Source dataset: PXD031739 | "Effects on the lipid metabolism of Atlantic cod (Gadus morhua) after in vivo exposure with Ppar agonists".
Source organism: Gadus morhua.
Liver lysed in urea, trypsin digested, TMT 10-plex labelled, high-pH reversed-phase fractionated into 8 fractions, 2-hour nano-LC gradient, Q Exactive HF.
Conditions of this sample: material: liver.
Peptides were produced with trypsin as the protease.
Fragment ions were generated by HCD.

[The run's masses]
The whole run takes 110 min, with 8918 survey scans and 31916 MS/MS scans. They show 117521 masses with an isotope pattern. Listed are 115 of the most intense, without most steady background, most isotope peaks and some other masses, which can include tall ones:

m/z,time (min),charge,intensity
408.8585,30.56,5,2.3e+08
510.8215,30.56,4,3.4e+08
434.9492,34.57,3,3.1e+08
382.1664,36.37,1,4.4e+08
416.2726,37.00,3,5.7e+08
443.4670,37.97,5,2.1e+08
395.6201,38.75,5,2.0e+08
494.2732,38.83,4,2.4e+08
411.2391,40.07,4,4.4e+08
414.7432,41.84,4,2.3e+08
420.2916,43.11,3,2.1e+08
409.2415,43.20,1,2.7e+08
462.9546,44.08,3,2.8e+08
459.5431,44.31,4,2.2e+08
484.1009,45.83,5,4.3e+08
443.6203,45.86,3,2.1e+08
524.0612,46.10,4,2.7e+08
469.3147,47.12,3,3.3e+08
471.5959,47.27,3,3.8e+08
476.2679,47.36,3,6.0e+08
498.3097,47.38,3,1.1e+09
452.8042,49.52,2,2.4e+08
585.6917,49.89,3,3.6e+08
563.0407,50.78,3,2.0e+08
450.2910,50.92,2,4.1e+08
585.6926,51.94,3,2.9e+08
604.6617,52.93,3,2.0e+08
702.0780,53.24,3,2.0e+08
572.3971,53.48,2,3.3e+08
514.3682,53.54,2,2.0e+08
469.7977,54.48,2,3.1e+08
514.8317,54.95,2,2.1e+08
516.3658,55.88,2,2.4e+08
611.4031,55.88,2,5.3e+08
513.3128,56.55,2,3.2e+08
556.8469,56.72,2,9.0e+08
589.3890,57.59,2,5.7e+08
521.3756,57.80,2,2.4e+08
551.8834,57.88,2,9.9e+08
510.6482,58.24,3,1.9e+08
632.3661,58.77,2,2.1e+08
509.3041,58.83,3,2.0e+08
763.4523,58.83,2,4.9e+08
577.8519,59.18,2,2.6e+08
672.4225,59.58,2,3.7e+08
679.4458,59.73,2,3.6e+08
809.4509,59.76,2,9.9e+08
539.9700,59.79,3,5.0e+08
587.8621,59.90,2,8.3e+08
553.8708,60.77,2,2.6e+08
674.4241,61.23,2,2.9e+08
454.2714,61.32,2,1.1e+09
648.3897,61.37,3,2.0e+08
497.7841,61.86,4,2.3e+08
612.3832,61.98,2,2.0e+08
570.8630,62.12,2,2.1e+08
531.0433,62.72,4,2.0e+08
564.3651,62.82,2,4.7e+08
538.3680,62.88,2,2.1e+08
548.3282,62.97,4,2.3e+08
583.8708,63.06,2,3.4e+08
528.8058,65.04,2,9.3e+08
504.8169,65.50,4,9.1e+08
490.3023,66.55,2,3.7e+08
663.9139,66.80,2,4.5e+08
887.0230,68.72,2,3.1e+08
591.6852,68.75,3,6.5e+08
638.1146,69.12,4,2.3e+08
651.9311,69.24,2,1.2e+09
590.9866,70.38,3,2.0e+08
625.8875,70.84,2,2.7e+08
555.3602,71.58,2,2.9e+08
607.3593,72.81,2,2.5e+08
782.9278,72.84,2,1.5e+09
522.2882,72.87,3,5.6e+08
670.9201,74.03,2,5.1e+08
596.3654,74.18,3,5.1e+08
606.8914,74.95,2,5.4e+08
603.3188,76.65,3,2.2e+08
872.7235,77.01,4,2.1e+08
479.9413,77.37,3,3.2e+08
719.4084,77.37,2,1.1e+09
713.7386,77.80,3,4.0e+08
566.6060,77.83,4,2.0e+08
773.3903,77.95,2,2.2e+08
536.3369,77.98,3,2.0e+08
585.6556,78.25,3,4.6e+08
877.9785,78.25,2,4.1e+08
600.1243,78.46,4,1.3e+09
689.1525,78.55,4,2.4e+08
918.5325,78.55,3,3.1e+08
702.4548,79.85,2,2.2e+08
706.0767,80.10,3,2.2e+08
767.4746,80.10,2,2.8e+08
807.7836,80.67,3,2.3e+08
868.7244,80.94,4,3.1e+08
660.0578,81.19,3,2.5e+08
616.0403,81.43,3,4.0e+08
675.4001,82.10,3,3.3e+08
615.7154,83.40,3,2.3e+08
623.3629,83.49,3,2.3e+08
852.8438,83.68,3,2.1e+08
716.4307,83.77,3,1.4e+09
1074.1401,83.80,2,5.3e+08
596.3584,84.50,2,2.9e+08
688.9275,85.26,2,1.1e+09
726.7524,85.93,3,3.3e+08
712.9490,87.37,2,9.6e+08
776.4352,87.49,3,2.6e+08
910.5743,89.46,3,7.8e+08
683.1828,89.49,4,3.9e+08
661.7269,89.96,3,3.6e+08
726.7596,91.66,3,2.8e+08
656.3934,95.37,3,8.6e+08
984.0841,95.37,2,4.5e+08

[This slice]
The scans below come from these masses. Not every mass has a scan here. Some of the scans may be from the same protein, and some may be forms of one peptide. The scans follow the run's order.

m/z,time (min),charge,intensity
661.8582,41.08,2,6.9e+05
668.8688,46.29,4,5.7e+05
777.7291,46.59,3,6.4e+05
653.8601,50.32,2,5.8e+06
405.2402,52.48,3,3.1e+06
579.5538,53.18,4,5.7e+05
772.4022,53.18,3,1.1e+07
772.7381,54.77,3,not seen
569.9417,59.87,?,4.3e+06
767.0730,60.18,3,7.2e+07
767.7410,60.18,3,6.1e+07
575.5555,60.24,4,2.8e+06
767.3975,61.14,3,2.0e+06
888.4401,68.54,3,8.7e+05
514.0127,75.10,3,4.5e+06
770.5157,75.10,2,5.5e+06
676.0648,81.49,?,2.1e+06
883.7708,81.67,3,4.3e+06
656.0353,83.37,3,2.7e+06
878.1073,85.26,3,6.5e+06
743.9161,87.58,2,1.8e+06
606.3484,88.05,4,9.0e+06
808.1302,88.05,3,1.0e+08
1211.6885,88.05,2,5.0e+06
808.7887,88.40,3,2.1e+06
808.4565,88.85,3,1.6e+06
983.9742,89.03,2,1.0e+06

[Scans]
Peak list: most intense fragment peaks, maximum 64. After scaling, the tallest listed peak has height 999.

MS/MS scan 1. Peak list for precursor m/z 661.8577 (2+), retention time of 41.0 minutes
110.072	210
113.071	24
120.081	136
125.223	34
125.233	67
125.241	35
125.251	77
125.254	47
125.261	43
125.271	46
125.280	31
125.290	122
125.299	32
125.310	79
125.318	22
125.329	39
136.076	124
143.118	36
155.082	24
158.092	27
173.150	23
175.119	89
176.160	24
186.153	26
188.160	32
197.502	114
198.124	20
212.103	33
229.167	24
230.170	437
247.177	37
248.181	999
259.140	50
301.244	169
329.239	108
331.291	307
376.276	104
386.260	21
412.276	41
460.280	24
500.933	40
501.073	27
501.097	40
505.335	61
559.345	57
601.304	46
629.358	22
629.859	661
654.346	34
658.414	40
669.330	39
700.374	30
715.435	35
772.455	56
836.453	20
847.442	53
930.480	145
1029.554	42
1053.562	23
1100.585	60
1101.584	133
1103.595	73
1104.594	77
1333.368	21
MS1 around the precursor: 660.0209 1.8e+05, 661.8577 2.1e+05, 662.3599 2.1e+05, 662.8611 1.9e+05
Peptide call: (tmt)-VM(ox)FVGGPNTR (confidence 90%)
Protein: 3-hydroxyanthranilate 3,4-dioxygenase (HAAO, A0A8C5FWD2)
Peak identities: 175.12 (y1), 601.30 (y6), 700.37 (y7), 847.44 (y8), 329.24 (b1), 836.45 (b6), 158.09 (y1-NH3), 259.14 (y2-NH3), 930.48 (y9-CH4SO), 412.28 (b2-CH4SO), 559.35 (b3-CH4SO), 658.41 (b4-CH4SO), 715.44 (b5-CH4SO), 772.46 (b6-CH4SO), 301.24 (a1), 629.86 (parent-CH4SO^2), 120.08 (immonium F), 230.17 (whole tag)

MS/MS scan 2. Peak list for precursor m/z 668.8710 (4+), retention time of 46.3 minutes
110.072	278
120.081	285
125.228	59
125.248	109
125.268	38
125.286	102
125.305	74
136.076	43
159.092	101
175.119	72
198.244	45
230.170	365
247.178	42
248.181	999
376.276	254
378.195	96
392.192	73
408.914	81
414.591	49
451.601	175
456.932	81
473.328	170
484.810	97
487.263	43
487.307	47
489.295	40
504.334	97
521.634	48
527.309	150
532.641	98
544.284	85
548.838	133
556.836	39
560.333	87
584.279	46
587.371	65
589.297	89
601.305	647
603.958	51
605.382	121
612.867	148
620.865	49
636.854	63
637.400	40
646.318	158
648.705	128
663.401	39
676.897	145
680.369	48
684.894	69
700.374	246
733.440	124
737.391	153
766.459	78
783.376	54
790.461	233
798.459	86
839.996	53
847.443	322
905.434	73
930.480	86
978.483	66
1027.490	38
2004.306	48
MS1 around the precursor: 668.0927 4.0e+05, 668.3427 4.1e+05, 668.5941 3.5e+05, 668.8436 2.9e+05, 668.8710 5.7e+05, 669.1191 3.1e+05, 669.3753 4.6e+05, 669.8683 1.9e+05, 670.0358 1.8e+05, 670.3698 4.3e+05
Compared with scan 1, the neutral mass is about 1349.75 Da heavier. Recurring here: scan 1's y1, y6, y7 and y8.
Peptide call: (tmt)-K(tmt)LMHQQQLNVM(ox)FVGGPNTR (confidence 99%)
Protein: 3-hydroxyanthranilate 3,4-dioxygenase (HAAO, A0A8C5FWD2)
Peak identities: 175.12 (y1), 487.26 (y4), 544.28 (y5), 601.31 (y6), 700.37 (y7), 847.44 (y8), 484.81 (b4^2), 548.84 (b5^2), 612.87 (b6^2), 408.91 (b6^3), 676.90 (b7^2), 451.60 (b7^3), 733.44 (b8^2), 489.30 (b8^3), 790.46 (b9^2), 527.31 (b9^3), 840.00 (b10^2), 560.33 (b10^3), 584.28 (y6-NH3), 930.48 (y9-CH4SO), 110.07 (immonium H), 120.08 (immonium F), 230.17 (whole tag)

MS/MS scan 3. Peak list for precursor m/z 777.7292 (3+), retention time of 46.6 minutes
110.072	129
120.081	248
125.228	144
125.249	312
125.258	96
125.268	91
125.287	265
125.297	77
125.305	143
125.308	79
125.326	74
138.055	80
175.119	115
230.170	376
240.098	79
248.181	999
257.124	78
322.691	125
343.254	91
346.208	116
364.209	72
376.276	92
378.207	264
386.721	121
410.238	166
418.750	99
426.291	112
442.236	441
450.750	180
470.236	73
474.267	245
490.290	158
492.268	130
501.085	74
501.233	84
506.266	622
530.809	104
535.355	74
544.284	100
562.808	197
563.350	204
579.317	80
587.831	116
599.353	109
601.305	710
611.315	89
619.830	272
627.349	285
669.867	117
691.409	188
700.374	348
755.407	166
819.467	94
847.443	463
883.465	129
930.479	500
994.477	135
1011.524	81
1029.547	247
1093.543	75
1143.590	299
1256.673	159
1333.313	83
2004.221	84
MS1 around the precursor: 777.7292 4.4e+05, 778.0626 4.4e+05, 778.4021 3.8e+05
Relative to scan 2, the neutral mass is about 341.29 Da lighter. Shared peaks include scan 2's y1, y5, y6, y7 and y8. Moved by the same mass, divided by the ion's charge: that scan's b7^2 to 506.27 (b6^2 here), b8^2 to 562.81 (b7^2 here), b9^2 to 619.83 (b8^2 here).
Peptide call: (tmt)-LM(ox)HQQQLNVM(ox)FVGGPNTR (confidence 90%)
Protein: 3-hydroxyanthranilate 3,4-dioxygenase (HAAO, A0A8C5FWD2)
Peak identities: 175.12 (y1), 544.28 (y5), 601.31 (y6), 700.37 (y7), 847.44 (y8), 994.48 (y9), 1093.54 (y10), 343.25 (b1), 490.29 (b2), 627.35 (b3), 755.41 (b4), 378.21 (b4^2), 883.47 (b5), 442.24 (b5^2), 1011.52 (b6), 506.27 (b6^2), 562.81 (b7^2), 619.83 (b8^2), 470.24 (y4-NH3), 930.48 (y9-CH4SO), 1029.55 (y10-CH4SO), 1143.59 (y11-CH4SO), 1256.67 (y12-CH4SO), 426.29 (b2-CH4SO), 563.35 (b3-CH4SO), 691.41 (b4-CH4SO), 819.47 (b5-CH4SO), 611.32 (b8-NH3^2), 599.35 (a3), 257.12 (internal-QQ), 110.07 (immonium H), 120.08 (immonium F), 230.17 (whole tag)

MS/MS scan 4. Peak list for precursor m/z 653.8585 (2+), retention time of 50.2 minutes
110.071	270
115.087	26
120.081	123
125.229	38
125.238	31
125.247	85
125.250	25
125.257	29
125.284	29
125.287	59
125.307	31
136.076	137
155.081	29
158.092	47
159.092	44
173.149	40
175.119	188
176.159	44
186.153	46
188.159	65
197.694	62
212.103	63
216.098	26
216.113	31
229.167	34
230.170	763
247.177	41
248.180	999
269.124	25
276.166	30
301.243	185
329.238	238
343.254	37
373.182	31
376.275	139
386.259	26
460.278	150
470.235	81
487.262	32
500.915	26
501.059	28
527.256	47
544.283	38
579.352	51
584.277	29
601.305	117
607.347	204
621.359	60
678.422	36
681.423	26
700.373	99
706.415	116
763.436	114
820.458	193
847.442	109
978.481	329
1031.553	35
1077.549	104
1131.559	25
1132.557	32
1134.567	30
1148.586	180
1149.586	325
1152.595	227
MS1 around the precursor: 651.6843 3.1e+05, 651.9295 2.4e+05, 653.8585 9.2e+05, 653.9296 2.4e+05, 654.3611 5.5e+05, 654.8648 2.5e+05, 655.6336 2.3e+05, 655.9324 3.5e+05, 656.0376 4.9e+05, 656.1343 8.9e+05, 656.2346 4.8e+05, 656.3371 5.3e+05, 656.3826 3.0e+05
Relative to scan 1, the neutral mass is about 16.00 Da lighter. Recurring here: scan 1's b1, y1, y6, y7 and y8. Shifted by that mass: that scan's b6 to 820.46.
Peptide call: (tmt)-VMFVGGPNTR (confidence 99%)
Protein: 3-hydroxyanthranilate 3,4-dioxygenase (HAAO, A0A8C5FWD2)
Peak identities: 175.12 (y1), 276.17 (y2), 487.26 (y4), 544.28 (y5), 601.31 (y6), 700.37 (y7), 847.44 (y8), 978.48 (y9), 329.24 (b1), 460.28 (b2), 607.35 (b3), 706.42 (b4), 763.44 (b5), 820.46 (b6), 1031.55 (b8), 158.09 (y1-NH3), 373.18 (y3-NH3), 470.24 (y4-NH3), 527.26 (y5-NH3), 584.28 (y6-NH3), 301.24 (a1), 579.35 (a3), 678.42 (a4), 212.10 (internal-GGP), 269.12 (internal-GPN), 120.08 (immonium F), 230.17 (whole tag)

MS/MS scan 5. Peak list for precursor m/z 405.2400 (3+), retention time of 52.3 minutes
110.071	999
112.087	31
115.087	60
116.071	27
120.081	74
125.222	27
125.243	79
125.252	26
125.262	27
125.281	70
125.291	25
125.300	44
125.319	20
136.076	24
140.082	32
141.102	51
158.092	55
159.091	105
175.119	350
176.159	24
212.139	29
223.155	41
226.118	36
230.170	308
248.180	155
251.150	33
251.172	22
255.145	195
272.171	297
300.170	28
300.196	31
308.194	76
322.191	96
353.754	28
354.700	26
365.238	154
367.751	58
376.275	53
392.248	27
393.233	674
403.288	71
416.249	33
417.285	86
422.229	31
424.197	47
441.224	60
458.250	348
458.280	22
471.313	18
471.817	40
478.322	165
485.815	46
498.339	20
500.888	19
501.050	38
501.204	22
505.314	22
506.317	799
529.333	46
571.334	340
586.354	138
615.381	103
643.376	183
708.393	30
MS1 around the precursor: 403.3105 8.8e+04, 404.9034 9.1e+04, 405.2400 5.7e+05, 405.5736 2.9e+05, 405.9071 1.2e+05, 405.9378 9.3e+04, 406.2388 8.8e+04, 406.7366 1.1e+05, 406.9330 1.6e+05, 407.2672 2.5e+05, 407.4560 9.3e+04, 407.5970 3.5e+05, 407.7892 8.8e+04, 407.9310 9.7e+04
Peptide call: (tmt)-YLHIWPR (confidence 99%)
Protein: Kynurenine 3-monooxygenase (KMO, A0A8C4ZA76)
Peak identities: 175.12 (y1), 272.17 (y2), 458.25 (y3), 571.33 (y4), 708.39 (y5), 354.70 (y5^2), 393.23 (b1), 506.32 (b2), 643.38 (b3), 322.19 (b3^2), 158.09 (y1-NH3), 255.15 (y2-NH3), 441.22 (y3-NH3), 365.24 (a1), 478.32 (a2), 615.38 (a3), 223.16 (internal-LH-CO), 251.15 (internal-LH), 300.17 (internal-IW), 110.07 (immonium H), 112.09 (immonium R-NH3), 136.08 (immonium Y), 159.09 (immonium W), 230.17 (whole tag)

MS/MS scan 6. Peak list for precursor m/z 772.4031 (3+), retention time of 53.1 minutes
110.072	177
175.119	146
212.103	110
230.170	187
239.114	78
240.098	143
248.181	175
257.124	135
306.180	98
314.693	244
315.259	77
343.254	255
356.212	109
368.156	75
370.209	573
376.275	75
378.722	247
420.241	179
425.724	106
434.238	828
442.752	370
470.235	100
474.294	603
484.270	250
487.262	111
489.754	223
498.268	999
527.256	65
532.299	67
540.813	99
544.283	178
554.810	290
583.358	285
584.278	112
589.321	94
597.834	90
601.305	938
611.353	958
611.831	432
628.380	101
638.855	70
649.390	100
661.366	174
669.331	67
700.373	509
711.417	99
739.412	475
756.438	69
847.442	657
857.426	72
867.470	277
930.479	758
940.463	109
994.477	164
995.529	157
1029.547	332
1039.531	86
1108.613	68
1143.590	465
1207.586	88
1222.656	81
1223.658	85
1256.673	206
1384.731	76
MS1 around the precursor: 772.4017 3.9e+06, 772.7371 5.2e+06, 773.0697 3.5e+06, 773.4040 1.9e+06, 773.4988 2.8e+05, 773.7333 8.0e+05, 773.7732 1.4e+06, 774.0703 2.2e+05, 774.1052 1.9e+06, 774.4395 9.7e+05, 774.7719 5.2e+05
Against scan 3, the neutral mass is about 15.98 Da lighter. Recurring here: that scan's b1, y1, y5, y6, y7, y8 and y9. Shifted by that mass, divided by the ion's charge: that scan's b4 to 739.41, b4^2 to 370.21, b5 to 867.47, b5^2 to 434.24, b6 to 995.53.
Peptide call: (tmt)-LMHQQQLNVM(ox)FVGGPNTR (confidence 99%)
Protein: 3-hydroxyanthranilate 3,4-dioxygenase (HAAO, A0A8C5FWD2)
Peak identities: 175.12 (y1), 487.26 (y4), 544.28 (y5), 601.31 (y6), 700.37 (y7), 847.44 (y8), 994.48 (y9), 1207.59 (y11), 343.25 (b1), 474.29 (b2), 611.35 (b3), 306.18 (b3^2), 739.41 (b4), 370.21 (b4^2), 867.47 (b5), 434.24 (b5^2), 995.53 (b6), 498.27 (b6^2), 1108.61 (b7), 554.81 (b7^2), 1222.66 (b8), 611.83 (b8^2), 661.37 (b9^2), 470.24 (y4-NH3), 527.26 (y5-NH3), 584.28 (y6-NH3), 930.48 (y9-CH4SO), 1029.55 (y10-CH4SO), 1143.59 (y11-CH4SO), 1256.67 (y12-CH4SO), 1384.73 (y13-CH4SO), 425.72 (b5-NH3^2), 489.75 (b6-NH3^2), 315.26 (a1), 583.36 (a3), 711.42 (a4), 212.10 (internal-PN), 257.12 (internal-QQ), 110.07 (immonium H), 230.17 (whole tag), 1223.66 (b8 iso1)

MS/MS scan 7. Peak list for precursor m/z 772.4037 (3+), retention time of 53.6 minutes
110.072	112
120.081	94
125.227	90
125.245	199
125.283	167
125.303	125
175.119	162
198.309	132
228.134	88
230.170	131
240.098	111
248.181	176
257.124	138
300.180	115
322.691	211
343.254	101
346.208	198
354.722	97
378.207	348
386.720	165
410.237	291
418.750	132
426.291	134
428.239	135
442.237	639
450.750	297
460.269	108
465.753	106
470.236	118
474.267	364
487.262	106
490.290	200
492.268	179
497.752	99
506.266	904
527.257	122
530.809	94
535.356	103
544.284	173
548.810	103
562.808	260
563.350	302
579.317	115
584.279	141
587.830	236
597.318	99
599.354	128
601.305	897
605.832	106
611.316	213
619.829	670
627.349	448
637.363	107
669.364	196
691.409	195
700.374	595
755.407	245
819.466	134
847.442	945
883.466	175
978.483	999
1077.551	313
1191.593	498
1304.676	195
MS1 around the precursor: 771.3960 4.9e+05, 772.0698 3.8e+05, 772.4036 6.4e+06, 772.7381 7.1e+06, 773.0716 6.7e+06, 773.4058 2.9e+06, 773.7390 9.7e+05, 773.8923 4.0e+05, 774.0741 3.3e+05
Same precursor as scan 6. A modification may sit on another residue here, which would move the fragments between the two sites. Shared peaks include scan 6's b1, y1, y4, y5, y6, y7 and y8.
Peptide call: (tmt)-LM(ox)HQQQLNVMFVGGPNTR (confidence 99%)
Protein: 3-hydroxyanthranilate 3,4-dioxygenase (HAAO, A0A8C5FWD2)
Peak identities: 175.12 (y1), 487.26 (y4), 544.28 (y5), 601.31 (y6), 700.37 (y7), 847.44 (y8), 978.48 (y9), 1077.55 (y10), 1191.59 (y11), 1304.68 (y12), 343.25 (b1), 490.29 (b2), 627.35 (b3), 755.41 (b4), 378.21 (b4^2), 883.47 (b5), 442.24 (b5^2), 506.27 (b6^2), 562.81 (b7^2), 619.83 (b8^2), 669.36 (b9^2), 470.24 (y4-NH3), 527.26 (y5-NH3), 584.28 (y6-NH3), 426.29 (b2-CH4SO), 563.35 (b3-CH4SO), 691.41 (b4-CH4SO), 819.47 (b5-CH4SO), 497.75 (b6-NH3^2), 611.32 (b8-NH3^2), 599.35 (a3), 228.13 (internal-LN), 257.12 (internal-QQ), 110.07 (immonium H), 120.08 (immonium F), 230.17 (whole tag)

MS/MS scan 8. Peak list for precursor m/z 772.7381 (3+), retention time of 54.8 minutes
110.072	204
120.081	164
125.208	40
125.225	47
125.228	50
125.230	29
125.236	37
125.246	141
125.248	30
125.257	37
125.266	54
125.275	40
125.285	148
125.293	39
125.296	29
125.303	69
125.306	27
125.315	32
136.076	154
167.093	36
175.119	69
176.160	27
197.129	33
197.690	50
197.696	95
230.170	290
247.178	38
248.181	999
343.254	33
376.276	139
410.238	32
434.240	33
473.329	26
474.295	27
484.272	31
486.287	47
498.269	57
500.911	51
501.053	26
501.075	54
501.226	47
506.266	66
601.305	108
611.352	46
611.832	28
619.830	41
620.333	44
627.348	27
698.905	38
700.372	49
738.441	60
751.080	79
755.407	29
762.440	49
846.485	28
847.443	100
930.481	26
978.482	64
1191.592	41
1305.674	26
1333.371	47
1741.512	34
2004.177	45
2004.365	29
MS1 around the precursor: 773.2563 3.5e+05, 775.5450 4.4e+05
Peptide call: (tmt)-LM(ox)HQQQLNVMFVGGPNTR isolated at M+1 (confidence 90%); alternatively (tmt)-LMH(ox)QQQLNVMFVGGPNTR isolated at M+1 (confidence 5%)
Positional isomers that this scan does not fully resolve.
Protein: 3-hydroxyanthranilate 3,4-dioxygenase (HAAO, A0A8C5FWD2)
Peak identities for the first candidate: 175.12 (y1), 601.31 (y6), 700.37 (y7), 847.44 (y8), 978.48 (y9), 1191.59 (y11), 343.25 (b1), 627.35 (b3), 755.41 (b4), 506.27 (b6^2), 619.83 (b8^2), 498.27 (internal-QQQL), 110.07 (immonium H), 120.08 (immonium F), 230.17 (whole tag), 620.33 (b8^2 iso1)

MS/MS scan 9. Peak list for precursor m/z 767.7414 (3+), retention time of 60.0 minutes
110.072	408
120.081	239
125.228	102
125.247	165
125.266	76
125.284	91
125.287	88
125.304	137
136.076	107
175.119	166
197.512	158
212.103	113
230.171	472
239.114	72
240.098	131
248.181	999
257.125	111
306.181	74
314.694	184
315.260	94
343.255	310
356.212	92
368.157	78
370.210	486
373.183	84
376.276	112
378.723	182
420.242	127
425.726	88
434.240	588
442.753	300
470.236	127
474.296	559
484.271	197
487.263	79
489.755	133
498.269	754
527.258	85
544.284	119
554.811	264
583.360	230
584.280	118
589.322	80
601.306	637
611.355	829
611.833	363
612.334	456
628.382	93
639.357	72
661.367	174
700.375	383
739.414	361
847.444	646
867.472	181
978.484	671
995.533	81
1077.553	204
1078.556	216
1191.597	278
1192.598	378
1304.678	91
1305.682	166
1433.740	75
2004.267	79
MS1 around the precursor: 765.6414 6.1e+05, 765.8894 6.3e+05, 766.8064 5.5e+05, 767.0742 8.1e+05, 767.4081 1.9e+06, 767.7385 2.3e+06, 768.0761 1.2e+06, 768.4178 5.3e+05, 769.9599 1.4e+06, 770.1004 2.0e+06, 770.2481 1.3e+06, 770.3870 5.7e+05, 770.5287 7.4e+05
Peptide call: (tmt)-LMHQQQLNVMFVGGPNTR isolated at M+2 (confidence 99%)
Protein: 3-hydroxyanthranilate 3,4-dioxygenase (HAAO, A0A8C5FWD2)
Peak identities: 175.12 (y1), 487.26 (y4), 544.28 (y5), 601.31 (y6), 700.38 (y7), 847.44 (y8), 978.48 (y9), 1077.55 (y10), 1191.60 (y11), 1304.68 (y12), 343.26 (b1), 474.30 (b2), 611.36 (b3), 306.18 (b3^2), 739.41 (b4), 370.21 (b4^2), 867.47 (b5), 434.24 (b5^2), 995.53 (b6), 498.27 (b6^2), 554.81 (b7^2), 611.83 (b8^2), 661.37 (b9^2), 373.18 (y3-NH3), 470.24 (y4-NH3), 527.26 (y5-NH3), 584.28 (y6-NH3), 425.73 (b5-NH3^2), 315.26 (a1), 583.36 (a3), 212.10 (internal-PN), 257.13 (internal-QQ), 110.07 (immonium H), 120.08 (immonium F), 230.17 (whole tag), 612.33 (b8^2 iso1), 1078.56 (y10 iso1), 1192.60 (y11 iso1), 1305.68 (y12 iso1)

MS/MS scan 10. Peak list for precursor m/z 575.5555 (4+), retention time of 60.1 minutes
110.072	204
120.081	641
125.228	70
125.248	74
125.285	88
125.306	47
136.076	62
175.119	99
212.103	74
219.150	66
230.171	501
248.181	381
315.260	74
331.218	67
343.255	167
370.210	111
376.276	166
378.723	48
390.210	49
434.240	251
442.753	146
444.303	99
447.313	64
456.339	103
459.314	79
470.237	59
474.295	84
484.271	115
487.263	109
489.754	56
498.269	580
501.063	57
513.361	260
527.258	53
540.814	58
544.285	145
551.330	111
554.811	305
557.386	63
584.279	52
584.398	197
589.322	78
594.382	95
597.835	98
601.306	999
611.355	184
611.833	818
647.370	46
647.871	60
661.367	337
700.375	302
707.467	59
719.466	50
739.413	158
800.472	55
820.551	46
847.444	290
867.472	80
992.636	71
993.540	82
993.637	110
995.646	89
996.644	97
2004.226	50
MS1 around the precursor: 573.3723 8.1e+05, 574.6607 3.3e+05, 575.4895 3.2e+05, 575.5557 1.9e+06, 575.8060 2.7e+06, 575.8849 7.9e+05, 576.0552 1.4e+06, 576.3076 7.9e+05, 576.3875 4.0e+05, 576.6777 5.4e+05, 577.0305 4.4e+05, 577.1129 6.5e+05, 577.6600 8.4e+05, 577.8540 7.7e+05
Compared with scan 6, this peptide measures about 15.99 Da lighter. Recurring here: that scan's b8^2, b9^2, y1, y4, y5, y6, y7 and y8.
Peptide call: (tmt)-LMHQQQLNVMFVGGPNTR (confidence 99%)
Protein: 3-hydroxyanthranilate 3,4-dioxygenase (HAAO, A0A8C5FWD2)
Peak identities: 175.12 (y1), 390.21 (y3), 487.26 (y4), 544.29 (y5), 601.31 (y6), 700.38 (y7), 847.44 (y8), 343.26 (b1), 474.30 (b2), 611.36 (b3), 739.41 (b4), 370.21 (b4^2), 867.47 (b5), 434.24 (b5^2), 498.27 (b6^2), 554.81 (b7^2), 611.83 (b8^2), 661.37 (b9^2), 470.24 (y4-NH3), 527.26 (y5-NH3), 584.28 (y6-NH3), 315.26 (a1), 212.10 (internal-PN), 110.07 (immonium H), 120.08 (immonium F), 230.17 (whole tag)

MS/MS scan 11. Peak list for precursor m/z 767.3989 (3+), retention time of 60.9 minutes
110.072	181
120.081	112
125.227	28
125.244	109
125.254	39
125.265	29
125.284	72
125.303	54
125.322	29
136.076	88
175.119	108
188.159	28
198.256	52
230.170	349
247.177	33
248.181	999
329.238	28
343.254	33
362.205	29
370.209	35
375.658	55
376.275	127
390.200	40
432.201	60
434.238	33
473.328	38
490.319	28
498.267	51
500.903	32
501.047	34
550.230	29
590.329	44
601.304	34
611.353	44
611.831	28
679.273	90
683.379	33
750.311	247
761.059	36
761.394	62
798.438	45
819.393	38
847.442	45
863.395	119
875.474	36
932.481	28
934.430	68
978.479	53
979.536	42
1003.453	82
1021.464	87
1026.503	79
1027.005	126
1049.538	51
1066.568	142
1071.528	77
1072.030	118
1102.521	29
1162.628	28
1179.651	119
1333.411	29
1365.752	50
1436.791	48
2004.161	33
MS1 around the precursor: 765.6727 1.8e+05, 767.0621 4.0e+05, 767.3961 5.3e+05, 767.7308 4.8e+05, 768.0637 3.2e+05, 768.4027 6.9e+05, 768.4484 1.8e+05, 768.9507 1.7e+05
Peptide call: (tmt)-LMHQQQLN(deam)VMFVGGPNTR (confidence 45%); alternatively (tmt)-LMHQQQLNVMFVGGPNTR isolated at M+1 (confidence 40%)
The extra dalton could be deamidation or an isotope peak.
Protein: 3-hydroxyanthranilate 3,4-dioxygenase (HAAO, A0A8C5FWD2)
Peak identities for the first candidate: 175.12 (y1), 601.30 (y6), 847.44 (y8), 978.48 (y9), 343.25 (b1), 611.35 (b3), 370.21 (b4^2), 434.24 (b5^2), 498.27 (b6^2), 761.39 (parent-H2O^3), 110.07 (immonium H), 120.08 (immonium F), 230.17 (whole tag)

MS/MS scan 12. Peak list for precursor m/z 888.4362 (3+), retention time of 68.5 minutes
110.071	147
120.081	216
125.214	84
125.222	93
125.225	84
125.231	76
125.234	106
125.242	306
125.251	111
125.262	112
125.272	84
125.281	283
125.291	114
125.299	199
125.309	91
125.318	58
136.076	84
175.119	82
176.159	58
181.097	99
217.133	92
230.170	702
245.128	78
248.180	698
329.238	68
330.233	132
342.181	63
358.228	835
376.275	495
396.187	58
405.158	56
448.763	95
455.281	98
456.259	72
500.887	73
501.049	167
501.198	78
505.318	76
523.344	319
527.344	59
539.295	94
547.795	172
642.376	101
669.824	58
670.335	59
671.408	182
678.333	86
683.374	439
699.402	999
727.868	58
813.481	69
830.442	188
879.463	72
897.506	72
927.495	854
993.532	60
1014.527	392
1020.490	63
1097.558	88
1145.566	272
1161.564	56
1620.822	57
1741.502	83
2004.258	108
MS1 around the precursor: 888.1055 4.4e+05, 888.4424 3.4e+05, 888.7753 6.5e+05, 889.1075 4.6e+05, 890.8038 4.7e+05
Peptide call: (tmt)-QPPFPM(ox)NTM(ox)NVMSPFC(cam)FK(tmt) (confidence 75%); alternatively (tmt)-QPPFPM(ox)NTMNVM(ox)SPFC(cam)FK(tmt) (confidence 15%); alternatively (tmt)-QPPFPMNTM(ox)NVM(ox)SPFC(cam)FK(tmt) (confidence 10%)
Positional isomers that this scan does not fully resolve.
Protein: 3-hydroxyanthranilate 3,4-dioxygenase (HAAO, A0A8C5FWD2)
Peak identities for the first candidate: 376.28 (y1), 523.34 (y2), 683.37 (y3), 830.44 (y4), 927.50 (y5), 1014.53 (y6), 1145.57 (y7), 358.23 (b1), 455.28 (b2), 699.40 (b4), 993.53 (b7-CH4SO), 330.23 (a1), 671.41 (a4), 217.13 (internal-PF-CO), 245.13 (internal-PF), 342.18 (internal-PPF), 405.16 (internal-PFC(cam)), 120.08 (immonium F), 230.17 (whole tag)

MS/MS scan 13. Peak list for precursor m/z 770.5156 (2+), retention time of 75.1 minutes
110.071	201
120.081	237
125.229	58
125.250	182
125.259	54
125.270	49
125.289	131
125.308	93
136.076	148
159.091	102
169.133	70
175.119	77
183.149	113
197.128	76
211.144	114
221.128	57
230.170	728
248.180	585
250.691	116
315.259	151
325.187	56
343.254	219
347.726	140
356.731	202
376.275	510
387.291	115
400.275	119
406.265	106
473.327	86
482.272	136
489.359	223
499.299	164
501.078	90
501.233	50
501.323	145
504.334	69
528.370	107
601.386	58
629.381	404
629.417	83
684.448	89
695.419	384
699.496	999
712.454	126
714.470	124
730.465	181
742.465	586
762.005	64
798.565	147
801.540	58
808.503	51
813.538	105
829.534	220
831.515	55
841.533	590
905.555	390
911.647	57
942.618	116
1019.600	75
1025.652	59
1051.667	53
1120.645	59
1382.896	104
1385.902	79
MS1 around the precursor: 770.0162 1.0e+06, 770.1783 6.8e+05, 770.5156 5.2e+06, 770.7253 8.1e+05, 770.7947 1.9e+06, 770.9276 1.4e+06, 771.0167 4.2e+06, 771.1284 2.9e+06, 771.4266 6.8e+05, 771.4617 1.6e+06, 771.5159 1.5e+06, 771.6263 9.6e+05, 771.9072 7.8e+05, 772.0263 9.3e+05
Peptide call: (tmt)-LGTQLVPIIK(tmt) (confidence 99%)
Protein: 3-hydroxyanthranilate 3,4-dioxygenase (HAAO, A0A8C5FWD2)
Peak identities: 376.28 (y1), 489.36 (y2), 699.50 (y4), 798.57 (y5), 911.65 (y6), 343.25 (b1), 400.28 (b2), 501.32 (b3), 629.38 (b4), 742.47 (b5), 841.53 (b6), 1051.67 (b8), 315.26 (a1), 473.33 (a3), 601.39 (a4), 714.47 (a5), 813.54 (a6), 762.01 (parent-NH3^2), 230.17 (whole tag)

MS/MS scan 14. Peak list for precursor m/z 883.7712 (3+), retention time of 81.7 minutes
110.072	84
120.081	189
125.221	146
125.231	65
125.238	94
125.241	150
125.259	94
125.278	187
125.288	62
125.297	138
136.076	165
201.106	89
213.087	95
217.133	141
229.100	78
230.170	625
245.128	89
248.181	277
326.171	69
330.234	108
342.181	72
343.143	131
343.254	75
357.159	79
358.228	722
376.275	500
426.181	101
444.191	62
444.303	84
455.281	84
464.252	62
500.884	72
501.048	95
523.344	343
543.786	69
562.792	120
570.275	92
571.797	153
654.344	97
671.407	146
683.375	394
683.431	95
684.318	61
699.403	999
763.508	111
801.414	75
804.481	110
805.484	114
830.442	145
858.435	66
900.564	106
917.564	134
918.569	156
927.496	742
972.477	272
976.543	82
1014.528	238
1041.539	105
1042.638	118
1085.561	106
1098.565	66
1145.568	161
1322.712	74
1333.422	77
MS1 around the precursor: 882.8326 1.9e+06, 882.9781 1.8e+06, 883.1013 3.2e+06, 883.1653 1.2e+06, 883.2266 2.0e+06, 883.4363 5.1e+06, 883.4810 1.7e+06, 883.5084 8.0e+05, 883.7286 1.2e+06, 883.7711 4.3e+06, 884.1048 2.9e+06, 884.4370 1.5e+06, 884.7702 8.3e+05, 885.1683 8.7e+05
Peptide call: (tmt)-QPPFPMNTM(ox)NVMSPFC(cam)FK(tmt) isolated at M+2 (confidence 95%)
Protein: 3-hydroxyanthranilate 3,4-dioxygenase (HAAO, A0A8C5FWD2)
Peak identities: 376.28 (y1), 523.34 (y2), 683.38 (y3), 830.44 (y4), 464.25 (y5^2), 1014.53 (y6), 1145.57 (y7), 358.23 (b1), 455.28 (b2), 699.40 (b4), 927.50 (b6), 1041.54 (b7), 330.23 (a1), 671.41 (a4), 201.11 (internal-PM-CO), 217.13 (internal-PF-CO), 229.10 (internal-PM), 245.13 (internal-PF), 342.18 (internal-PPF), 343.14 (internal-PMN), 444.19 (internal-PMNT), 570.28 (internal-PPFPM), 684.32 (internal-PPFPMN), 120.08 (immonium F), 230.17 (whole tag)

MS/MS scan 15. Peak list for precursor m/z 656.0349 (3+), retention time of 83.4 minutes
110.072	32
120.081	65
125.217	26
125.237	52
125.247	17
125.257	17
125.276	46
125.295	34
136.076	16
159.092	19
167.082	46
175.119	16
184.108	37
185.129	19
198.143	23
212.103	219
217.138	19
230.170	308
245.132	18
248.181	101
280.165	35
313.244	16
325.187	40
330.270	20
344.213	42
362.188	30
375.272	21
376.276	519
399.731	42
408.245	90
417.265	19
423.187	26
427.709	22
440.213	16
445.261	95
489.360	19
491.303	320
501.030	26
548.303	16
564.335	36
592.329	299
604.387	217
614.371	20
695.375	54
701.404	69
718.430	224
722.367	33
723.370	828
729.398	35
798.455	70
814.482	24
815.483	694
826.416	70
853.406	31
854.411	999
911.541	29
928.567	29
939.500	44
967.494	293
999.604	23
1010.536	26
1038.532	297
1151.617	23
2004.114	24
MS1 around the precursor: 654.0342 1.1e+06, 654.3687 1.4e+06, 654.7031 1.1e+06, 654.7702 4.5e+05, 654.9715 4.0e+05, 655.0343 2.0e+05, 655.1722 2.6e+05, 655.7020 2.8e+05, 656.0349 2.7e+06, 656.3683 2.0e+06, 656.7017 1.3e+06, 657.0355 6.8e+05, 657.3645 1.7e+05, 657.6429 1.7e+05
Peptide call: (tmt)-NTFMMIALPNLDK(tmt) (confidence 99%)
Protein: Kynurenine 3-monooxygenase (KMO, A0A8C4ZA76)
Peak identities: 376.28 (y1), 491.30 (y2), 604.39 (y3), 718.43 (y4), 815.48 (y5), 408.25 (y5^2), 928.57 (y6), 999.60 (y7), 344.21 (b1), 445.26 (b2), 592.33 (b3), 723.37 (b4), 854.41 (b5), 967.49 (b6), 1038.53 (b7), 1151.62 (b8), 701.40 (y4-NH3), 798.46 (y5-NH3), 399.73 (y5-NH3^2), 911.54 (y6-NH3), 417.27 (a2), 564.34 (a3), 695.38 (a4), 826.42 (a5), 939.50 (a6), 1010.54 (a7), 184.11 (internal-PN-CO), 185.13 (internal-IA), 212.10 (internal-PN), 217.14 (internal-MI-CO), 245.13 (internal-MI), 325.19 (internal-LPN), 440.21 (internal-PNLD), 120.08 (immonium F), 230.17 (whole tag)

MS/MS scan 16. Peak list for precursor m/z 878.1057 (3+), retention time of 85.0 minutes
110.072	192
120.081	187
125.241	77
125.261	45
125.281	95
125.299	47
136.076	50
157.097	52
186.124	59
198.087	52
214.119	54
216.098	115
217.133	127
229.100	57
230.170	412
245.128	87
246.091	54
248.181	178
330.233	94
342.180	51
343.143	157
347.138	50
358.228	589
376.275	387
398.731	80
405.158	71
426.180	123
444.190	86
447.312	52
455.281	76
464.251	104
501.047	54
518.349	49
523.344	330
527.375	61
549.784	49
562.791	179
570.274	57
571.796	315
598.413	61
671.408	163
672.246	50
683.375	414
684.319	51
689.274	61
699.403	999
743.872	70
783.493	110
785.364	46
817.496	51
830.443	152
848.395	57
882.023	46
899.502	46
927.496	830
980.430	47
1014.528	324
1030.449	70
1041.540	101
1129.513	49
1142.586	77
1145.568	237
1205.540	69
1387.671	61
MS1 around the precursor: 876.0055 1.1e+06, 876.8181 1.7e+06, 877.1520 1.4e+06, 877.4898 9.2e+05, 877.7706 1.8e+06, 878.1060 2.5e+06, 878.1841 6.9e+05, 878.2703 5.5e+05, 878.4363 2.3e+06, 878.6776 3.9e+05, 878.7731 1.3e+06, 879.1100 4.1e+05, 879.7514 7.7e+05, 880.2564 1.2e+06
Peptide call: (tmt)-QPPFPMNTMNVMSPFC(cam)FK(tmt) isolated at M+1 (confidence 99%)
Protein: 3-hydroxyanthranilate 3,4-dioxygenase (HAAO, A0A8C5FWD2)
Peak identities: 376.28 (y1), 523.34 (y2), 683.38 (y3), 830.44 (y4), 464.25 (y5^2), 1014.53 (y6), 1145.57 (y7), 358.23 (b1), 455.28 (b2), 699.40 (b4), 927.50 (b6), 1041.54 (b7), 1142.59 (b8), 1387.67 (b10), 330.23 (a1), 671.41 (a4), 899.50 (a6), 186.12 (internal-NV-CO), 198.09 (internal-NT-H2O), 214.12 (internal-NV), 216.10 (internal-NT), 217.13 (internal-PF-CO), 229.10 (internal-PM), 245.13 (internal-PF), 246.09 (internal-MN), 342.18 (internal-PPF), 343.14 (internal-PMN), 347.14 (internal-MNT), 405.16 (internal-PFC(cam)), 444.19 (internal-PMNT), 570.27 (internal-PPFPM), 684.32 (internal-PPFPMN), 689.27 (internal-PMNTMN), 120.08 (immonium F), 230.17 (whole tag)

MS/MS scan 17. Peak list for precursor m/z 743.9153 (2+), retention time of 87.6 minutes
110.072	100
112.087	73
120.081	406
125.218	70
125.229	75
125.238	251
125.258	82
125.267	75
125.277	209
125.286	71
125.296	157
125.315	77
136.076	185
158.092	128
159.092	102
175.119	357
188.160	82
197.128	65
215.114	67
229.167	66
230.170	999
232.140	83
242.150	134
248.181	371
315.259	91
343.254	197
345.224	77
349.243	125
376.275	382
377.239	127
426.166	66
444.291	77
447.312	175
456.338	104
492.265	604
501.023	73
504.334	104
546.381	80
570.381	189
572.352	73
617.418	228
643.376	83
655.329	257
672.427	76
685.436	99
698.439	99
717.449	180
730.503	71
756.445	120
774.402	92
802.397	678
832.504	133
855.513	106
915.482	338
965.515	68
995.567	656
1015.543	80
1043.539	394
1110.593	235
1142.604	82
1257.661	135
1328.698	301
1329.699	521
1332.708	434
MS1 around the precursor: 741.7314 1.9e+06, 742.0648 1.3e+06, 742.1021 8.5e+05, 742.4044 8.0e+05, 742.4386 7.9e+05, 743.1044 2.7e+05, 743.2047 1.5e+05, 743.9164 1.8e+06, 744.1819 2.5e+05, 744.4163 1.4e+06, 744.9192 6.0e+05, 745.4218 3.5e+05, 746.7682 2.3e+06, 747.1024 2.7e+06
Peptide call: (tmt)-FDYFLQVLGR (confidence 99%)
Protein: a variant or close relative of Uncharacterized protein (A0A8C5C536)
Peak identities: 175.12 (y1), 232.14 (y2), 345.22 (y3), 444.29 (y4), 572.35 (y5), 685.44 (y6), 832.50 (y7), 995.57 (y8), 1110.59 (y9), 377.24 (b1), 492.27 (b2), 655.33 (b3), 802.40 (b4), 915.48 (b5), 1043.54 (b6), 1142.60 (b7), 158.09 (y1-NH3), 215.11 (y2-NH3), 349.24 (a1), 774.40 (a4), 1015.54 (a6), 242.15 (internal-LQ), 426.17 (internal-DYF), 112.09 (immonium R-NH3), 120.08 (immonium F), 136.08 (immonium Y), 230.17 (whole tag)

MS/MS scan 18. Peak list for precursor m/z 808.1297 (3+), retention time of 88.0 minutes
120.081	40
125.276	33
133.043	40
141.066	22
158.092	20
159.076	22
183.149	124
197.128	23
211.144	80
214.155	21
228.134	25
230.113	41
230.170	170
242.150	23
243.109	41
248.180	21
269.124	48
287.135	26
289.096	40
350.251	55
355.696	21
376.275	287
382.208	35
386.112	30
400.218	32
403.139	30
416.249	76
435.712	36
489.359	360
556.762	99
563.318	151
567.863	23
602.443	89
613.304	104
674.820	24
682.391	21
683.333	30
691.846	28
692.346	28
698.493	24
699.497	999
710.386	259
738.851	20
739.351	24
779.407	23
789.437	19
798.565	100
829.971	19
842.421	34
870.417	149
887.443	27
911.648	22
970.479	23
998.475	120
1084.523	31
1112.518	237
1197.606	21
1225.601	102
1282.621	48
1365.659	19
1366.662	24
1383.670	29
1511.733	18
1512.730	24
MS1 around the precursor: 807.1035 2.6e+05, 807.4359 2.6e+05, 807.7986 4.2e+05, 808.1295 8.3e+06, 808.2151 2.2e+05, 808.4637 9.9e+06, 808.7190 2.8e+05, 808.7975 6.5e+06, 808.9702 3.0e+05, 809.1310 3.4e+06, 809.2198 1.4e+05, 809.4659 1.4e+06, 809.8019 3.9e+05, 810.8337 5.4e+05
Against scan 13, this peptide measures about 882.35 Da heavier. The peaks in common include scan 13's y1, y2, y4, y5 and y6. Shifted by that mass: scan 13's b1 to 1225.60 (b7 here), b2 to 1282.62 (b8 here), b3 to 1383.67 (b9 here), b4 to 1511.73 (b10 here).
Peptide call: (tmt)-WFFC(cam)QNLGTQLVPIIK(tmt) (confidence 99%)
Protein: 3-hydroxyanthranilate 3,4-dioxygenase (HAAO, A0A8C5FWD2)
Peak identities: 376.28 (y1), 489.36 (y2), 602.44 (y3), 699.50 (y4), 350.25 (y4^2), 798.57 (y5), 911.65 (y6), 416.25 (b1), 563.32 (b2), 710.39 (b3), 870.42 (b4), 998.48 (b5), 1112.52 (b6), 1225.60 (b7), 1282.62 (b8), 1383.67 (b9), 1511.73 (b10), 1365.66 (b9-H2O), 682.39 (a3), 842.42 (a4), 970.48 (a5), 1084.52 (a6), 1197.61 (a7), 141.07 (internal-GT-H2O), 159.08 (internal-GT), 183.15 (internal-PI-CO), 197.13 (internal-VP), 211.14 (internal-PI), 214.16 (internal-QL-CO), 228.13 (internal-NL), 230.11 (internal-TQ), 242.15 (internal-QL), 243.11 (internal-QN), 269.12 (internal-GTQ-H2O), 287.14 (internal-GTQ), 289.10 (internal-C(cam)Q), 400.22 (internal-LGTQ), 403.14 (internal-C(cam)QN), 120.08 (immonium F), 133.04 (immonium C(cam)), 230.17 (whole tag), 1366.66 (b9-H2O iso1), 1512.73 (b10 iso1)

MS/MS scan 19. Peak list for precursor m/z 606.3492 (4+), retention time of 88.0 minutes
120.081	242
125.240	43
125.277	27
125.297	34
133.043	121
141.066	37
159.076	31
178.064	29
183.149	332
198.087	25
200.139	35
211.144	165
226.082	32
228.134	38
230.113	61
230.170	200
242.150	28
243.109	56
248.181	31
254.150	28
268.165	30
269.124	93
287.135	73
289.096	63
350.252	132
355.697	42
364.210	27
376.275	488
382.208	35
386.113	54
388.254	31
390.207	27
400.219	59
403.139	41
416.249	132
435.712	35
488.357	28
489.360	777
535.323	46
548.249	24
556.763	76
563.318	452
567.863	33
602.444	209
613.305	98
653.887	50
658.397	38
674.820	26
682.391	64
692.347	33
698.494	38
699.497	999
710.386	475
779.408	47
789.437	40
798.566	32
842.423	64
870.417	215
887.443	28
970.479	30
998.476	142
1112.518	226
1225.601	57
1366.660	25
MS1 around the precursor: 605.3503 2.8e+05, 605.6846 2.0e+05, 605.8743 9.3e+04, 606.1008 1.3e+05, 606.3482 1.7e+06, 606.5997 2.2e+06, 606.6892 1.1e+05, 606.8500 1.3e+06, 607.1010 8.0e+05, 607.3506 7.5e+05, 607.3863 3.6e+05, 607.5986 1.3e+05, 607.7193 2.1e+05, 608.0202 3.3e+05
The same neutral mass as scan 18, in a different charge state and at about the same time. Shared peaks include scan 18's b6, b7, y1, y2, y3, y4, y4^2 and y5.
Peptide call: (tmt)-WFFC(cam)QNLGTQLVPIIK(tmt) (confidence 99%)
Protein: 3-hydroxyanthranilate 3,4-dioxygenase (HAAO, A0A8C5FWD2)
Peak identities: 376.28 (y1), 489.36 (y2), 602.44 (y3), 699.50 (y4), 350.25 (y4^2), 798.57 (y5), 416.25 (b1), 563.32 (b2), 710.39 (b3), 870.42 (b4), 998.48 (b5), 1112.52 (b6), 1225.60 (b7), 388.25 (a1), 535.32 (a2), 682.39 (a3), 842.42 (a4), 970.48 (a5), 141.07 (internal-GT-H2O), 159.08 (internal-GT), 183.15 (internal-PI-CO), 200.14 (internal-NL-CO), 211.14 (internal-PI), 228.13 (internal-NL), 230.11 (internal-TQ), 242.15 (internal-QL), 243.11 (internal-QN), 269.12 (internal-GTQ-H2O), 287.14 (internal-GTQ), 289.10 (internal-C(cam)Q), 400.22 (internal-LGTQ), 403.14 (internal-C(cam)QN), 120.08 (immonium F), 133.04 (immonium C(cam)), 230.17 (whole tag)

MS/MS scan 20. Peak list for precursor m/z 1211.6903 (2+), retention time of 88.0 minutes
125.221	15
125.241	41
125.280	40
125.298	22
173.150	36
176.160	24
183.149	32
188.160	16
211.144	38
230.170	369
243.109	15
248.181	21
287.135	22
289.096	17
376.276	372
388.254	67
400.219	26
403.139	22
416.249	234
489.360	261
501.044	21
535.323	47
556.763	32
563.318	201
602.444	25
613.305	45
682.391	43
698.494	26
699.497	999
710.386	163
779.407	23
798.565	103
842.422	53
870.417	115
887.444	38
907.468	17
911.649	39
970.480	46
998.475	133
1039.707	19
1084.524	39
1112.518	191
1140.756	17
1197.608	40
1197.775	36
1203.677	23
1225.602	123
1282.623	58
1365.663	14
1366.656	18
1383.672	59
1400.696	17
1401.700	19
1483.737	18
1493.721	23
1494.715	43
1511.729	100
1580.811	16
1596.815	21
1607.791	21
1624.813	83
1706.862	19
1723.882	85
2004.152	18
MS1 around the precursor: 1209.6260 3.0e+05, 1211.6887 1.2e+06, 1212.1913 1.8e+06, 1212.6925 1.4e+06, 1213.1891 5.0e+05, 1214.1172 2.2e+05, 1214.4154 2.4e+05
The same neutral mass as scan 18, at another charge and at about the same time. Shared peaks include that scan's b9, b10, y1, y2, y3, y4, y5 and y6.
Peptide call: (tmt)-WFFC(cam)QNLGTQLVPIIK(tmt) (confidence 99%)
Protein: 3-hydroxyanthranilate 3,4-dioxygenase (HAAO, A0A8C5FWD2)
Peak identities: 376.28 (y1), 489.36 (y2), 602.44 (y3), 699.50 (y4), 798.57 (y5), 911.65 (y6), 1039.71 (y7), 1140.76 (y8), 1197.78 (y9), 416.25 (b1), 563.32 (b2), 710.39 (b3), 870.42 (b4), 998.48 (b5), 1112.52 (b6), 1225.60 (b7), 1282.62 (b8), 1383.67 (b9), 1511.73 (b10), 1624.81 (b11), 1723.88 (b12), 1365.66 (b9-H2O), 1366.66 (b9-NH3), 1493.72 (b10-H2O), 1494.72 (b10-NH3), 1607.79 (b11-NH3), 1706.86 (b12-NH3), 388.25 (a1), 535.32 (a2), 682.39 (a3), 842.42 (a4), 970.48 (a5), 1084.52 (a6), 1197.61 (a7), 1483.74 (a10), 1596.82 (a11), 183.15 (internal-PI-CO), 211.14 (internal-PI), 243.11 (internal-QN), 287.14 (internal-GTQ), 289.10 (internal-C(cam)Q), 400.22 (internal-LGTQ), 403.14 (internal-C(cam)QN), 230.17 (whole tag)

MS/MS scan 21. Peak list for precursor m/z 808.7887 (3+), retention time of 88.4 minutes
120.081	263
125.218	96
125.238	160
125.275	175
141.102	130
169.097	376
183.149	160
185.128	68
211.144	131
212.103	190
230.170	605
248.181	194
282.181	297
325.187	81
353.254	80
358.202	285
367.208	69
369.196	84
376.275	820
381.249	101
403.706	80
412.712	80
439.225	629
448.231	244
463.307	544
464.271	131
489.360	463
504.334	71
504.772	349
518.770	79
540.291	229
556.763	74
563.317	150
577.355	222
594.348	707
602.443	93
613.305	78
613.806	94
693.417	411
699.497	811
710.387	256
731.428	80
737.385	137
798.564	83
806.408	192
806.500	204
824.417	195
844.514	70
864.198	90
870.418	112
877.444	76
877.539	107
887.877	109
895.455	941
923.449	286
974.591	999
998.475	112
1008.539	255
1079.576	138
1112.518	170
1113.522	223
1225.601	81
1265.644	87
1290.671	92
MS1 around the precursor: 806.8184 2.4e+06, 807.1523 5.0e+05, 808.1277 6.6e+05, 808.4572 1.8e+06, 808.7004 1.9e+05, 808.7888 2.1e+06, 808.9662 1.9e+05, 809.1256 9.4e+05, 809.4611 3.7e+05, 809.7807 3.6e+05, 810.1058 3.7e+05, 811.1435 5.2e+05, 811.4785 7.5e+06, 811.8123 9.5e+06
Peptide call: (tmt)-WFFC(cam)QNLGTQ(deam)LVPIIK(tmt) isolated at M+1 (confidence 75%); alternatively (tmt)-WFFC(cam)QNLGTQLVPIIK(tmt) isolated at M+2 (confidence 10%)
The extra dalton could be deamidation or an isotope peak.
Protein: 3-hydroxyanthranilate 3,4-dioxygenase (HAAO, A0A8C5FWD2)
Peak identities for the first candidate: 376.28 (y1), 489.36 (y2), 602.44 (y3), 699.50 (y4), 798.56 (y5), 563.32 (b2), 710.39 (b3), 870.42 (b4), 998.48 (b5), 1112.52 (b6), 1225.60 (b7), 120.08 (immonium F), 230.17 (whole tag), 1113.52 (b6 iso1)

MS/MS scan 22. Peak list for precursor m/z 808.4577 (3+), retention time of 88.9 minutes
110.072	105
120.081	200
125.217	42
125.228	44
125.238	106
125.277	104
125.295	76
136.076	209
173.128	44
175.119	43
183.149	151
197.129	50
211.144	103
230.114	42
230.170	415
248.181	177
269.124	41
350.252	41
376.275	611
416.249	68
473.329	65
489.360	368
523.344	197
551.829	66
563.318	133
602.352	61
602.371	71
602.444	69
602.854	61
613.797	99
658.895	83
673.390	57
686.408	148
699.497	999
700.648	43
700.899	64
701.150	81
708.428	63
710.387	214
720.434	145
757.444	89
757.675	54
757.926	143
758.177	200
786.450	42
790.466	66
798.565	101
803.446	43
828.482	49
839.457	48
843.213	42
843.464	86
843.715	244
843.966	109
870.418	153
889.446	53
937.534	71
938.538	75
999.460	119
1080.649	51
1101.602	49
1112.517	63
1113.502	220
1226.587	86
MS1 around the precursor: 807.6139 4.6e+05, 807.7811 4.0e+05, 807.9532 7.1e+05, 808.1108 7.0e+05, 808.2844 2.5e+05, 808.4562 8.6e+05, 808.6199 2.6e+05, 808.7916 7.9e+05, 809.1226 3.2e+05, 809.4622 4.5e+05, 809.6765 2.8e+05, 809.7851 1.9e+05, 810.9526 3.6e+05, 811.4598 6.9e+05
Relative to scan 19, this peptide measures about 0.98 Da heavier. The peaks in common include scan 19's b3, b4, y1, y2, y3, y4, y4^2 and y5. Moved by the same mass: scan 19's b5 to 999.46, b6 to 1113.50, b7 to 1226.59.
Peptide call: (tmt)-WFFC(cam)Q(deam)NLGTQLVPIIK(tmt) (confidence 95%); alternatively (tmt)-WFFC(cam)QN(deam)LGTQLVPIIK(tmt) (confidence 5%)
Positional isomers that this scan does not fully resolve.
Protein: 3-hydroxyanthranilate 3,4-dioxygenase (HAAO, A0A8C5FWD2)
Peak identities for the first candidate: 376.28 (y1), 489.36 (y2), 602.44 (y3), 699.50 (y4), 350.25 (y4^2), 798.57 (y5), 416.25 (b1), 563.32 (b2), 710.39 (b3), 870.42 (b4), 999.46 (b5), 1113.50 (b6), 1226.59 (b7), 183.15 (internal-PI-CO), 197.13 (internal-VP), 211.14 (internal-PI), 230.11 (internal-TQ), 120.08 (immonium F), 230.17 (whole tag)

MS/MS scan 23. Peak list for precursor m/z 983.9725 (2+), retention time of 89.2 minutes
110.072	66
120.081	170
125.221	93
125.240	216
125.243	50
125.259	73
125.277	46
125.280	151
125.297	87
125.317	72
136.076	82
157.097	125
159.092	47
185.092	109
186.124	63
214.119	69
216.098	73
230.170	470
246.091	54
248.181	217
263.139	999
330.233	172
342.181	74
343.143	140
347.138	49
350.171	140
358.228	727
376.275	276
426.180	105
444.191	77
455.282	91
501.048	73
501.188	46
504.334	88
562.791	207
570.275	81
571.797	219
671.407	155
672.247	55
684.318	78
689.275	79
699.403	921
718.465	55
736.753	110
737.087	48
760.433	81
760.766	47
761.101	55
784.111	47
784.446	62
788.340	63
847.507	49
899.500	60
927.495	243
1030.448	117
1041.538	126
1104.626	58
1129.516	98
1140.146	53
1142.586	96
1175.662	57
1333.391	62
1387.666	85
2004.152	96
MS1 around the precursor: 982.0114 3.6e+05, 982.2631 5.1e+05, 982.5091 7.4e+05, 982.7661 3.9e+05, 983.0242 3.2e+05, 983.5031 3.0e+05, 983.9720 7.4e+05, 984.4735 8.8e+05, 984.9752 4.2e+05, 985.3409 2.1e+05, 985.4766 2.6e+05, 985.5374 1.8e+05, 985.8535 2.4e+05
Peptide call: (tmt)-QPPFPMNTMNVMSPF (confidence 99%)
Protein: 3-hydroxyanthranilate 3,4-dioxygenase (HAAO, A0A8C5FWD2)
Peak identities: 263.14 (y2), 350.17 (y3), 358.23 (b1), 455.28 (b2), 699.40 (b4), 927.50 (b6), 1041.54 (b7), 1142.59 (b8), 1387.67 (b10), 330.23 (a1), 671.41 (a4), 899.50 (a6), 157.10 (internal-SP-CO), 185.09 (internal-SP), 186.12 (internal-NV-CO), 214.12 (internal-NV), 216.10 (internal-NT), 246.09 (internal-MN), 342.18 (internal-PPF), 343.14 (internal-PMN), 347.14 (internal-MNT), 444.19 (internal-PMNT), 570.28 (internal-PPFPM), 684.32 (internal-PPFPMN), 689.28 (internal-PMNTMN), 120.08 (immonium F), 230.17 (whole tag)

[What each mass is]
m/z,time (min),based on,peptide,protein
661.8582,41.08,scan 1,(tmt)-VM(ox)FVGGPNTR,HAAO
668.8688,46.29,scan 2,(tmt)-K(tmt)LMHQQQLNVM(ox)FVGGPNTR,HAAO
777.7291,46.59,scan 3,(tmt)-LM(ox)HQQQLNVM(ox)FVGGPNTR,HAAO
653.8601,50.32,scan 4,(tmt)-VMFVGGPNTR,HAAO
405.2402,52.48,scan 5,(tmt)-YLHIWPR,KMO
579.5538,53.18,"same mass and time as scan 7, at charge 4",(tmt)-LM(ox)HQQQLNVMFVGGPNTR,HAAO
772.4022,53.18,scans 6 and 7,(tmt)-LMHQQQLNVM(ox)FVGGPNTR,HAAO
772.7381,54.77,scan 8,(tmt)-LM(ox)HQQQLNVMFVGGPNTR isolated at M+1 (site uncertain),HAAO
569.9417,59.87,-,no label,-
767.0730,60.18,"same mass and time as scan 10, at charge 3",(tmt)-LMHQQQLNVMFVGGPNTR,HAAO
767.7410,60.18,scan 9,(tmt)-LMHQQQLNVMFVGGPNTR isolated at M+2,HAAO
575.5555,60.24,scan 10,(tmt)-LMHQQQLNVMFVGGPNTR,HAAO
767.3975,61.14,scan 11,(tmt)-LMHQQQLN(deam)VMFVGGPNTR (uncertain),HAAO
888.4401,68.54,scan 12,(tmt)-QPPFPM(ox)NTM(ox)NVMSPFC(cam)FK(tmt) (site uncertain),HAAO
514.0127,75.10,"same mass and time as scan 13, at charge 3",(tmt)-LGTQLVPIIK(tmt),HAAO
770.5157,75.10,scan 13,(tmt)-LGTQLVPIIK(tmt),HAAO
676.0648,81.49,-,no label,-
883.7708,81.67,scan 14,(tmt)-QPPFPMNTM(ox)NVMSPFC(cam)FK(tmt) isolated at M+2,HAAO
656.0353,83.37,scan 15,(tmt)-NTFMMIALPNLDK(tmt),KMO
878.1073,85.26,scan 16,(tmt)-QPPFPMNTMNVMSPFC(cam)FK(tmt) isolated at M+1,HAAO
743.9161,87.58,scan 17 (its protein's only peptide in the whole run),(tmt)-FDYFLQVLGR,a variant or close relative of Uncharacterized protein (A0A8C5C536) (rests on one peptide)
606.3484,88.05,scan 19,(tmt)-WFFC(cam)QNLGTQLVPIIK(tmt),HAAO
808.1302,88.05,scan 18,(tmt)-WFFC(cam)QNLGTQLVPIIK(tmt),HAAO
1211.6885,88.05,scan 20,(tmt)-WFFC(cam)QNLGTQLVPIIK(tmt),HAAO
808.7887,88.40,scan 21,(tmt)-WFFC(cam)QNLGTQ(deam)LVPIIK(tmt) isolated at M+1 (uncertain),HAAO
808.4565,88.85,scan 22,(tmt)-WFFC(cam)Q(deam)NLGTQLVPIIK(tmt) (site uncertain),HAAO
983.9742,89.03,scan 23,(tmt)-QPPFPMNTMNVMSPF,HAAO

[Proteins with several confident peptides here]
- Scans 1, 2, 3, 4, 6, 7, 8, 9, 10, 11, 12, 13, 14, 16, 18, 19, 20, 21, 22 and 23: 7 peptides of 3-hydroxyanthranilate 3,4-dioxygenase (HAAO, A0A8C5FWD2). These scans cover residues 28-46, 134-149 and 170-187 of its 287 residues.
- Scans 5 and 15: 2 peptides of Kynurenine 3-monooxygenase (KMO, A0A8C4ZA76). These scans cover residues 220-239 of its 473 residues.